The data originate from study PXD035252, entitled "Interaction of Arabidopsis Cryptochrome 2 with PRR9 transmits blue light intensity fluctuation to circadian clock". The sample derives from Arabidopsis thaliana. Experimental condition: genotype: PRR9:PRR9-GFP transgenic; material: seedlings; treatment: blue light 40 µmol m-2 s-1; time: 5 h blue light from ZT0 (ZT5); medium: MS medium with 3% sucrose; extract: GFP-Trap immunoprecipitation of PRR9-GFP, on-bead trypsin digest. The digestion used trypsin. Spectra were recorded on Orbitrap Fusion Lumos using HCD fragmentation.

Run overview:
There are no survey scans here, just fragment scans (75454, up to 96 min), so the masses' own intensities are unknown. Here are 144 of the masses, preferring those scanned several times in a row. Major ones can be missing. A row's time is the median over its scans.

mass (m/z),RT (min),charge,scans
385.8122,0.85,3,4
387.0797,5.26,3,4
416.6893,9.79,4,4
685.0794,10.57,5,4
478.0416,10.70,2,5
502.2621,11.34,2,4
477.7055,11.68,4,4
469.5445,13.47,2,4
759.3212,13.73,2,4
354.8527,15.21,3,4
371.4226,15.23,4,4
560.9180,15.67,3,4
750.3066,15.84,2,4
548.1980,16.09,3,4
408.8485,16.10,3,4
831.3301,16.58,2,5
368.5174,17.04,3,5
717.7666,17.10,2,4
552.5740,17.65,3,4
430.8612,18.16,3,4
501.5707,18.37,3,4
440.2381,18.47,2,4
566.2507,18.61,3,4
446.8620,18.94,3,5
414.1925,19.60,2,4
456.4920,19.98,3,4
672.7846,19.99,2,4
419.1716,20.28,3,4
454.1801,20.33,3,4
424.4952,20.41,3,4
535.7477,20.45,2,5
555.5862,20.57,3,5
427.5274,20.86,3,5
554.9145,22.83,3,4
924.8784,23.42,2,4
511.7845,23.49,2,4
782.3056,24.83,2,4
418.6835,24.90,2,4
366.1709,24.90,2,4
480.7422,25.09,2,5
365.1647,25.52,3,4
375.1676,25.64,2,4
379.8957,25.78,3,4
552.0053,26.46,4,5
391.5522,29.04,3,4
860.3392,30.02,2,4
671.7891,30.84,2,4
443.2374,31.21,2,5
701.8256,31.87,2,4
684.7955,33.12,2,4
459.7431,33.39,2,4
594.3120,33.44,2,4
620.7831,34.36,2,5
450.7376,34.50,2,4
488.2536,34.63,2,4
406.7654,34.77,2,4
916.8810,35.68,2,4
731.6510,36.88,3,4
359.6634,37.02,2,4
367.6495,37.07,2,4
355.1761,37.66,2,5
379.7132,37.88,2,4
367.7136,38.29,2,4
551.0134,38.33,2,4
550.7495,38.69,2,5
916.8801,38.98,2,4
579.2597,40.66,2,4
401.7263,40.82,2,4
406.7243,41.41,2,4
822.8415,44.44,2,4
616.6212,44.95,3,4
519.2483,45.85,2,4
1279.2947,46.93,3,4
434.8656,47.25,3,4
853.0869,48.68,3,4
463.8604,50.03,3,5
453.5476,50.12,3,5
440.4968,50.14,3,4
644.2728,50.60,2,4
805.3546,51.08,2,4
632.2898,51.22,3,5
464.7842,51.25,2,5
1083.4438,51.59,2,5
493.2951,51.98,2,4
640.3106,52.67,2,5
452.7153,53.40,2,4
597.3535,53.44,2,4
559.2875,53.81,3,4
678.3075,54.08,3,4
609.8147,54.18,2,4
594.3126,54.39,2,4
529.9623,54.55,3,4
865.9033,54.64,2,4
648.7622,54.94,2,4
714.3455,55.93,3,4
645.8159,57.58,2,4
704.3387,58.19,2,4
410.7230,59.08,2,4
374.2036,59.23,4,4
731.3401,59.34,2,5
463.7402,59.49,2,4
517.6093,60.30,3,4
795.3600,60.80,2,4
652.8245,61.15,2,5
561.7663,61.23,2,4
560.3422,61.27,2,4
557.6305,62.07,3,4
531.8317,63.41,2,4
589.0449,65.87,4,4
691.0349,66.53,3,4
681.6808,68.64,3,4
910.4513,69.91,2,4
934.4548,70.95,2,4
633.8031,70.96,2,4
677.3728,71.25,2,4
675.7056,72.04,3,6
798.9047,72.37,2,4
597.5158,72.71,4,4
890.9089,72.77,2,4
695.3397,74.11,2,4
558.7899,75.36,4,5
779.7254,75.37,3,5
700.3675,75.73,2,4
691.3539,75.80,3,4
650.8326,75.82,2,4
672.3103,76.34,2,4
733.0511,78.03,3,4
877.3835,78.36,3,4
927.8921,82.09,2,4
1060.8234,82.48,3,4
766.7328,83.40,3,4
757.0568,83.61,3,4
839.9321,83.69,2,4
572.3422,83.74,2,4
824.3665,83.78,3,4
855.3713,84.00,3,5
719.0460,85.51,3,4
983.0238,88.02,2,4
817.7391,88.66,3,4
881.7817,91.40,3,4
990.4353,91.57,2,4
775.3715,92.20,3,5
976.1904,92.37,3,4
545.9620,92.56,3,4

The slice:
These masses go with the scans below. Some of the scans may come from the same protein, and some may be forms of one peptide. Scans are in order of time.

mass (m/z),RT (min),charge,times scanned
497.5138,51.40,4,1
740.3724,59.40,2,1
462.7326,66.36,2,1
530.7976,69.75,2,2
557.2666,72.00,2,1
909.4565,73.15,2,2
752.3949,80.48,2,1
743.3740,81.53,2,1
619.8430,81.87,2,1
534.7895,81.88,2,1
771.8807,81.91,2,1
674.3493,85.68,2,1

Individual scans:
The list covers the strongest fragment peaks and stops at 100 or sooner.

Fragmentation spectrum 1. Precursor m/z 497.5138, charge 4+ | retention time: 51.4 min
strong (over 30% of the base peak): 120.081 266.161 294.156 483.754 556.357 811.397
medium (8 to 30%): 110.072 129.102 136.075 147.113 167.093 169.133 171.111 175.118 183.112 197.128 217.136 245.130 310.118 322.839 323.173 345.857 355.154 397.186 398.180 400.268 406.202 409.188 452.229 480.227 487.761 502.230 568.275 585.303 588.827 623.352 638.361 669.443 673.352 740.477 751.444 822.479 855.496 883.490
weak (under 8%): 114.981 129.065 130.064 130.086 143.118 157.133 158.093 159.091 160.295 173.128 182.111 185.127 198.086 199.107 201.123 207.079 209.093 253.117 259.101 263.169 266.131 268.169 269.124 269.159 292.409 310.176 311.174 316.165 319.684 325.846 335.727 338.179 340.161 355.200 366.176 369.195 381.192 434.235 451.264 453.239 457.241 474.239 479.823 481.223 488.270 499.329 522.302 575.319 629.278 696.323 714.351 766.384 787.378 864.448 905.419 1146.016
Peak labels: 110.072 [Imm-H], 120.081 [Imm-F], 129.102 [y1-H2O+], 130.086 [y1-NH3+], 136.075 [Imm-Y], 147.113 [y1+], 167.093 [a1+], 266.161 [a2+], 294.156 [b2+], 310.176 [y2+], 322.839 [b8+++], 323.173 [b8+++ isotope], 406.202 [y6++], 457.241 [y3+], 483.754 [b8++], 502.230 [PEQF internal], 568.275 [y4-NH3+], 585.303 [y4+], 588.827 [b10++], 673.352 [PQHRPG internal], 714.351 [y5+], 811.397 [y6+]
Best candidate: H(+57.02)VPQHRPGPLPEQFYK
Probability correct: 0.45
Also possible: (+57.02)-HVPQHRPGPLPEQFYK (0.25); anything else (0.30)
The site of the modification is ambiguous.

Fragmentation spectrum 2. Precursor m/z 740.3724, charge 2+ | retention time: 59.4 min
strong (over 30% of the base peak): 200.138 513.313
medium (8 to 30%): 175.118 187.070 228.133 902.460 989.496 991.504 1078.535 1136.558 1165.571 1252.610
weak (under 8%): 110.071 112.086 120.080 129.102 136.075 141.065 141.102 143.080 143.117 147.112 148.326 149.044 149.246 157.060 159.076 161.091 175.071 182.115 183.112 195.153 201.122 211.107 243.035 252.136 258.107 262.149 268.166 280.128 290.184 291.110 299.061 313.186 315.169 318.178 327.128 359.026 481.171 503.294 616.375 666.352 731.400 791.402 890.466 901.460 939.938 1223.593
Peak labels: 112.086 [Imm-R-NH3], 136.075 [Imm-Y], 157.060 [SS-H2O internal], 175.071 [SS internal], 175.118 [y1+], 183.112 [LS-H2O internal], 200.138 [a2+], 201.122 [LS internal], 211.107 [b2-NH3+], 228.133 [b2+], 268.166 [PGL internal], 315.169 [b3+], 513.313 [y5+], 791.402 [y7+], 890.466 [y8+], 991.504 [y9+], 1078.535 [y10+], 1165.571 [y11+], 1252.610 [y12+]
Best candidate: NLSSSTVYDPGLAR
Probability correct: 0.99

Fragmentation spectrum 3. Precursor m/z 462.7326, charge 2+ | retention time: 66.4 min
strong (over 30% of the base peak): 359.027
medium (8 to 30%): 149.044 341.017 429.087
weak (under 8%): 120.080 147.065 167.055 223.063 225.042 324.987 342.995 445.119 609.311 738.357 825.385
Peak labels: 120.080 [Imm-F], 609.311 [y4+], 738.357 [y5+], 825.385 [y6+]
Best candidate: VSETWFR
Probability correct: 0.90

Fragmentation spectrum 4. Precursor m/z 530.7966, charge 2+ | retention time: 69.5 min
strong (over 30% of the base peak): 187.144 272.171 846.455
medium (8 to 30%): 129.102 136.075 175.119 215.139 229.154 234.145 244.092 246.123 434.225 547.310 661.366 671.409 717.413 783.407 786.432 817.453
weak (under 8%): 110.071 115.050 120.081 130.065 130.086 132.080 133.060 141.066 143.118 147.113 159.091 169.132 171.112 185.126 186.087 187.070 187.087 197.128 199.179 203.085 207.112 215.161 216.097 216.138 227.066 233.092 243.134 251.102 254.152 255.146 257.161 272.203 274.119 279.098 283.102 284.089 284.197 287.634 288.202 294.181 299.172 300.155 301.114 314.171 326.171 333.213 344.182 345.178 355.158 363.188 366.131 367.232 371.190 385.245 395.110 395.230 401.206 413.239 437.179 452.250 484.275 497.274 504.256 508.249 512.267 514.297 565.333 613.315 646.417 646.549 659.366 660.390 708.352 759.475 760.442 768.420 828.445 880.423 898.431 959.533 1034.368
Peak labels: 129.102 [y1-H2O+], 130.086 [y1-NH3+], 143.118 [GL-CO internal], 147.113 [y1+], 171.112 [GL internal], 185.126 [IA internal], 187.070 [EG internal], 187.144 [a2+], 197.128 [b2-H2O+], 215.139 [b2+], 234.145 [y2+], 243.134 [LE internal], 284.197 [GLI internal], 300.155 [LEG internal], 314.171 [IAE internal], 326.171 [b3-H2O+], 344.182 [b3+], 345.178 [y3-H2O+], 363.188 [y3+], 401.206 [b4+], 413.239 [LEGL internal], 434.225 [y4+], 547.310 [y5+], 660.390 [y6+], 717.413 [y7+], 828.445 [y8-H2O+], 846.455 [y8+], 959.533 [y9+]
Best candidate: TLEGLIAESK
Probability correct: 0.99
Probably co-isolated: YDSMLGTFK (2+), giving 279.098 [b2+], 294.181 [y2+], 366.131 [b3+], 395.230 [y3+], 452.250 [y4+], 565.333 [y5+], 783.407 [y7+], 898.431 [y8+]

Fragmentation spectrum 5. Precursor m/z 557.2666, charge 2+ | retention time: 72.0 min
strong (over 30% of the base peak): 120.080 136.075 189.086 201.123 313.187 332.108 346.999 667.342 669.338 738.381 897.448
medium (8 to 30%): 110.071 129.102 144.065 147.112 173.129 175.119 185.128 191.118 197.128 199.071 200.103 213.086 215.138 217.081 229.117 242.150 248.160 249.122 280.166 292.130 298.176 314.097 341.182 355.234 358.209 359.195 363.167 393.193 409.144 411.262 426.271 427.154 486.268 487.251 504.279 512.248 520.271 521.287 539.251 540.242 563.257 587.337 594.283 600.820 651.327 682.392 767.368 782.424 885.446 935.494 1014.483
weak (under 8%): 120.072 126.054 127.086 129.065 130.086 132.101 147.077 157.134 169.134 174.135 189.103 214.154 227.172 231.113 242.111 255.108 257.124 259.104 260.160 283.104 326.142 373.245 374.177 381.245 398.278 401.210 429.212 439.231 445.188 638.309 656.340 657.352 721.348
Peak labels: none
Best candidate: unidentified

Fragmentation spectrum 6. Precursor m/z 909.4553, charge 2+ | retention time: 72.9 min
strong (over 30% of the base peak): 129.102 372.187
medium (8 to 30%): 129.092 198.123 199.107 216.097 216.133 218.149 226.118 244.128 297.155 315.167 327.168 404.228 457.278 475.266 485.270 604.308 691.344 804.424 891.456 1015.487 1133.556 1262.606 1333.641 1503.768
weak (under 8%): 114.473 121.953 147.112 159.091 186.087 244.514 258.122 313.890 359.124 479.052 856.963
Peak labels: 129.102 [a1+], 147.112 [y1+], 159.091 [Imm-W], 216.097 [QS internal], 216.133 [a2+], 218.149 [y2+], 226.118 [b2-H2O+], 244.128 [b2+], 258.122 [AW internal], 297.155 [b3-H2O+], 315.167 [b3+], 372.187 [b4+], 404.228 [y3+], 457.278 [a5+], 475.266 [y4+], 485.270 [b5+], 604.308 [y5+], 691.344 [y6+], 804.424 [y7+], 891.456 [y8+], 1133.556 [y10+], 1262.606 [y11+], 1333.641 [y12+]
Best candidate: (+57.02)-VSAGLAENQSLSEAWAK
Probability correct: 0.75
Also possible: anything else (0.25)

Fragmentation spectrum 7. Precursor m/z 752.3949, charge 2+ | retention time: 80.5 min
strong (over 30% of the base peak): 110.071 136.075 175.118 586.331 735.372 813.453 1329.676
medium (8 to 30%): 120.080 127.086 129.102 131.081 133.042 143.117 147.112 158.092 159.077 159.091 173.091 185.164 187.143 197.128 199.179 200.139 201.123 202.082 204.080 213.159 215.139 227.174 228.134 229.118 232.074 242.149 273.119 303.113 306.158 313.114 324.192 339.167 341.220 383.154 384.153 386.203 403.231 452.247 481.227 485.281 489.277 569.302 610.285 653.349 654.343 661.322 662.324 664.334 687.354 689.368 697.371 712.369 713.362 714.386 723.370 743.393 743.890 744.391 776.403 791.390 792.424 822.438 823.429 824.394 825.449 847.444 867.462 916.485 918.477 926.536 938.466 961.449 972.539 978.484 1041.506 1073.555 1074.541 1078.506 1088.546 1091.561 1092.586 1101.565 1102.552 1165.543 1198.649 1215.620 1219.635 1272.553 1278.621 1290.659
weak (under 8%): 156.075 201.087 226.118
Peak labels: 120.080 [Imm-F], 158.092 [y1-NH3+], 175.118 [y1+], 273.119 [y2-NH3+], 386.203 [y3-NH3+], 403.231 [y3+], 481.227 [y8-NH3++], 661.322 [y5-H2O+], 662.324 [y5-NH3+], 712.369 [b6+], 743.393 [prec-H2O++], 743.890 [prec-NH3++], 744.391 [prec-NH3++ isotope], 792.424 [y6+], 825.449 [b7+], 961.449 [y8-NH3+], 972.539 [b8+], 978.484 [y8+], 1073.555 [y9-H2O+], 1074.541 [y9-NH3+], 1091.561 [y9+], 1101.565 [b9+], 1219.635 [y10+], 1290.659 [y11+], 1329.676 [b11+]
Best candidate: (+57.02)-RAQLGEIFELDR
Probability correct: 0.85
Also possible: anything else (0.15)

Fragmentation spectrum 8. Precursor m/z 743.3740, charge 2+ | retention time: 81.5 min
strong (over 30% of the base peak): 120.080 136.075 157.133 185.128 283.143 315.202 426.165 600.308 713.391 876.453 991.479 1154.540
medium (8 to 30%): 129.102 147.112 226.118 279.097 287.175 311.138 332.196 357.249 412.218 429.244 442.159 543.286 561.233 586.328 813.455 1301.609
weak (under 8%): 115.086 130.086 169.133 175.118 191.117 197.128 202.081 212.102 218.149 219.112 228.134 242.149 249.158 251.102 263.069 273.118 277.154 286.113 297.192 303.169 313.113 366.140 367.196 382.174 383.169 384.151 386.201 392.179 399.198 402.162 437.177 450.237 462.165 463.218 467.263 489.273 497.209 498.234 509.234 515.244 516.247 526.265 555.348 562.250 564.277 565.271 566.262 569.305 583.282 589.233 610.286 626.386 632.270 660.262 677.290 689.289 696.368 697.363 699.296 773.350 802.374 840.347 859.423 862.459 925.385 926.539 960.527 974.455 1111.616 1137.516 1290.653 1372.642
Peak labels: 120.080 [Imm-F], 129.102 [y1-H2O+], 130.086 [y1-NH3+], 136.075 [Imm-Y], 147.112 [y1+], 157.133 [a2+], 185.128 [b2+], 191.117 [AF-CO internal], 212.102 [NP internal], 218.149 [y2+], 219.112 [AF internal], 249.158 [YI-CO internal], 251.102 [YD-CO internal], 277.154 [YI internal], 279.097 [YD internal], 283.143 [FY-CO internal], 286.113 [GNN internal], 297.192 [y3-H2O+], 311.138 [FY internal], 315.202 [y3+], 332.196 [b3+], 382.174 [AFY internal], 383.169 [GNNP internal], 392.179 [DYI internal], 399.198 [IGNN internal], 412.218 [y4-NH3+], 426.165 [FYD internal], 429.244 [y4+], 442.159 [YDY internal], 526.265 [y5-NH3+], 543.286 [y5+], 583.282 [y6-NH3+], 600.308 [y6+], 610.286 [b5+], 696.368 [y7-NH3+], 713.391 [y7+], 773.350 [b6+], 859.423 [y8-NH3+], 876.453 [y8+], 974.455 [y9-NH3+], 991.479 [y9+], 1137.516 [y10-NH3+], 1154.540 [y10+], 1301.609 [y11+], 1372.642 [y12+]
Best candidate: LAFYDYIGNNPAK
Probability correct: 0.99

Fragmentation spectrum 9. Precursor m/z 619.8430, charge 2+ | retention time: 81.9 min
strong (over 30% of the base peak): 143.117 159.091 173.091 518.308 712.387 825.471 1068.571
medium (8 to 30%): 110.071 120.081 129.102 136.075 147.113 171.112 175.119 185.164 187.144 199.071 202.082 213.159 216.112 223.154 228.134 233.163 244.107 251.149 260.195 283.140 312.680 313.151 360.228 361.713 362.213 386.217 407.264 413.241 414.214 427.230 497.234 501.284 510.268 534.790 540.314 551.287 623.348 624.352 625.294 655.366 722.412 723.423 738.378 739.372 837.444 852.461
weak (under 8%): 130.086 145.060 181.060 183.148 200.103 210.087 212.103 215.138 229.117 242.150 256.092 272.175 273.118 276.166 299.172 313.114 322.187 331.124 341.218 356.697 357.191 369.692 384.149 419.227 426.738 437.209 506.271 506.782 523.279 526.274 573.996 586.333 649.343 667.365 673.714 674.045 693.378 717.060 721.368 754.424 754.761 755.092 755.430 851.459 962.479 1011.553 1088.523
Peak labels: 110.071 [Imm-H], 120.081 [Imm-F], 143.117 [a2+], 159.091 [Imm-W], 171.112 [b2+], 175.119 [y1+], 216.112 [GW-CO internal], 228.134 [b3+], 244.107 [GW internal], 322.187 [y2+], 356.697 [y6++], 357.191 [GWL internal], 386.217 [a4+], 413.241 [y7++], 414.214 [b4+], 501.284 [y4-NH3+], 518.308 [y4+], 526.274 [y9-NH3++], 534.790 [y9++], 655.366 [y5+], 712.387 [y6+], 825.471 [y7+], 1011.553 [y8+], 1068.571 [y9+]
Best candidate: AVGWLGHPVFR
Probability correct: 0.99

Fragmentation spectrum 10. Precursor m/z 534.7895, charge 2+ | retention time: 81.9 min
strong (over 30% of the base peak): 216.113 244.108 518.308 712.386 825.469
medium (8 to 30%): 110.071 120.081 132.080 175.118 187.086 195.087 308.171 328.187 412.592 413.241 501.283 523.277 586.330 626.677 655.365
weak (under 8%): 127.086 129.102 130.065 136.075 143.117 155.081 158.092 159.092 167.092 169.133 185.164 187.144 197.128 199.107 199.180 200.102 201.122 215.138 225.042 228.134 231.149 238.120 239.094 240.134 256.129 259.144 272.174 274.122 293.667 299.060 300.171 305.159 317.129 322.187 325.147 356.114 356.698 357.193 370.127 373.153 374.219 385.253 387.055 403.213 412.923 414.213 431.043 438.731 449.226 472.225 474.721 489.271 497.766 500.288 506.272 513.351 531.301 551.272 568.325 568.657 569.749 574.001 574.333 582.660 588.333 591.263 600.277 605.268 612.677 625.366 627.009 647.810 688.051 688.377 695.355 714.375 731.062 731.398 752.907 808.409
Relative to scan 9, this peptide measures about 170.11 Da lighter. The peaks in common include scan 9's y1+, y2+, y4+, y5+, y6+, y6++, y7+ and y7++. Shifted by that mass: that scan's b4+ to 244.108 (b2+ here).
Peak labels: 110.071 [Imm-H], 120.081 [Imm-F], 158.092 [y1-NH3+], 159.092 [Imm-W], 167.092 [GH-CO internal], 169.133 [PV-CO internal], 175.118 [y1+], 195.087 [GH internal], 197.128 [PV internal], 216.113 [a2+], 244.108 [b2+], 272.174 [WL-CO internal], 300.171 [WL internal], 305.159 [y2-NH3+], 308.171 [LGH internal], 322.187 [y2+], 328.187 [y5++], 356.698 [y6++], 357.193 [b3+], 413.241 [y7++], 414.213 [b4+], 438.731 [b8-H2O++], 497.766 [y8-NH3++], 501.283 [y4-NH3+], 518.308 [y4+], 523.277 [a5+], 551.272 [b5+], 655.365 [y5+], 695.355 [y6-NH3+], 712.386 [y6+], 825.469 [y7+]
Best candidate: GWLGHPVFR
Probability correct: 0.99

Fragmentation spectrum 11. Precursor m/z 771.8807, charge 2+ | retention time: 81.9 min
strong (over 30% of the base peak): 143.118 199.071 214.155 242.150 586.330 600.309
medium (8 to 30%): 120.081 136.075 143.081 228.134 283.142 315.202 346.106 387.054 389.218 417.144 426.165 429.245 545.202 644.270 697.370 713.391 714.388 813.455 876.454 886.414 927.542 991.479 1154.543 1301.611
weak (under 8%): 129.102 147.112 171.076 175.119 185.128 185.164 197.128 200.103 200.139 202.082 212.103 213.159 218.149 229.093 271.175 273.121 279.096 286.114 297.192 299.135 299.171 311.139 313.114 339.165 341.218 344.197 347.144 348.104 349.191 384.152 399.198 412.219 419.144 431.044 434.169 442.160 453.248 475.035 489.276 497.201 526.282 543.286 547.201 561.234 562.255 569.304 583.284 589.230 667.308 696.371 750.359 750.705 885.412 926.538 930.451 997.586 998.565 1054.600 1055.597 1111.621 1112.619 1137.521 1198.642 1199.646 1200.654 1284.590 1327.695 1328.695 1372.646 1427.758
Relative to scan 8, the neutral mass is about 57.01 Da heavier. Recurring here: scan 8's y5+, y6+, y7+, y8+, y9+, y10+, y11+ and y12+. Moved by the same mass: scan 8's b3+ to 389.218, b5+ to 667.308.
Peak labels: 120.081 [Imm-F], 129.102 [y1-H2O+], 136.075 [Imm-Y], 143.118 [a1+], 147.112 [y1+], 200.139 [y2-H2O+], 212.103 [NP internal], 214.155 [a2+], 218.149 [y2+], 229.093 [NN internal], 242.150 [b2+], 279.096 [YD internal], 283.142 [FY-CO internal], 286.114 [GNN internal], 297.192 [y3-H2O+], 311.139 [FY internal], 315.202 [y3+], 389.218 [b3+], 399.198 [IGNN internal], 412.219 [y4-NH3+], 426.165 [FYD internal], 429.245 [y4+], 442.160 [YDY internal], 497.201 [AFYD internal], 543.286 [y5+], 583.284 [y6-NH3+], 589.230 [FYDY internal], 600.309 [y6+], 667.308 [b5+], 696.371 [y7-NH3+], 713.391 [y7+], 876.454 [y8+], 991.479 [y9+], 1137.521 [y10-NH3+], 1154.543 [y10+], 1284.590 [y11-NH3+], 1301.611 [y11+], 1372.646 [y12+]
Best candidate: (+57.02)-LAFYDYIGNNPAK
Probability correct: 0.85
Also possible: anything else (0.15)

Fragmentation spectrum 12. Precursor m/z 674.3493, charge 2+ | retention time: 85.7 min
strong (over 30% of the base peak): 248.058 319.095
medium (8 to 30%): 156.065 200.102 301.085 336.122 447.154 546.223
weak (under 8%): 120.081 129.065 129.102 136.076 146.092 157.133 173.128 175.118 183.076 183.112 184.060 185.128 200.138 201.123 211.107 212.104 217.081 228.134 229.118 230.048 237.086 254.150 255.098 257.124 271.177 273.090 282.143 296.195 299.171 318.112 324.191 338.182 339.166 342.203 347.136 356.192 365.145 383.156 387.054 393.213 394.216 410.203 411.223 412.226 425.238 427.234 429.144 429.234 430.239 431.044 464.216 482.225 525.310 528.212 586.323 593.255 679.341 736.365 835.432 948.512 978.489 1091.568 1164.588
Peak labels: 120.081 [Imm-F], 129.065 [b1+], 175.118 [y1+], 257.124 [b2+], 410.203 [b4-NH3+], 427.234 [b4+], 679.341 [y5+], 978.489 [y8+], 1091.568 [y9+]
Best candidate: (+57.02)-AQLGEIFELDR
Probability correct: 0.40
Also possible: anything else (0.60)

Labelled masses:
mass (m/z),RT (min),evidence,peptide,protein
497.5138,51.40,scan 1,H(+57.02)VPQHRPGPLPEQFYK (only a guess),"At5g52840, if the peptide is right"
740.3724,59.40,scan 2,NLSSSTVYDPGLAR,AT5g04550/T32M21_140 (Q9LZ71)
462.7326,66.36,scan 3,VSETWFR,AT5g04550/T32M21_140 (Q9LZ71)
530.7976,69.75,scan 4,TLEGLIAESK,At5g52840
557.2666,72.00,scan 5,no label,-
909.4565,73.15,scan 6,(+57.02)-VSAGLAENQSLSEAWAK (uncertain),"psbB, if the peptide is right"
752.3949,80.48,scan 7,(+57.02)-RAQLGEIFELDR,psbB
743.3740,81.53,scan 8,LAFYDYIGNNPAK,psbB
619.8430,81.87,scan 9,AVGWLGHPVFR,psbB
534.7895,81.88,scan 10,GWLGHPVFR,psbB
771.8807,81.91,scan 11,(+57.02)-LAFYDYIGNNPAK,psbB
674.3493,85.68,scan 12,(+57.02)-AQLGEIFELDR (only a guess),"psbB, if the peptide is right"

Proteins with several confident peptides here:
- Scans 2 and 3: 2 peptides of AT5g04550/T32M21_140 (At5g04550, Q9LZ71). These scans cover residues 2-8 and 489-502 of its 599 residues.
- Scans 7, 8, 9, 10 and 11: 4 peptides of Photosystem II CP47 reaction center protein (psbB, P56777). These scans cover residues 309-321, 337-347 and 423-434 of its 508 residues. Scans 6 and 12 may belong here too.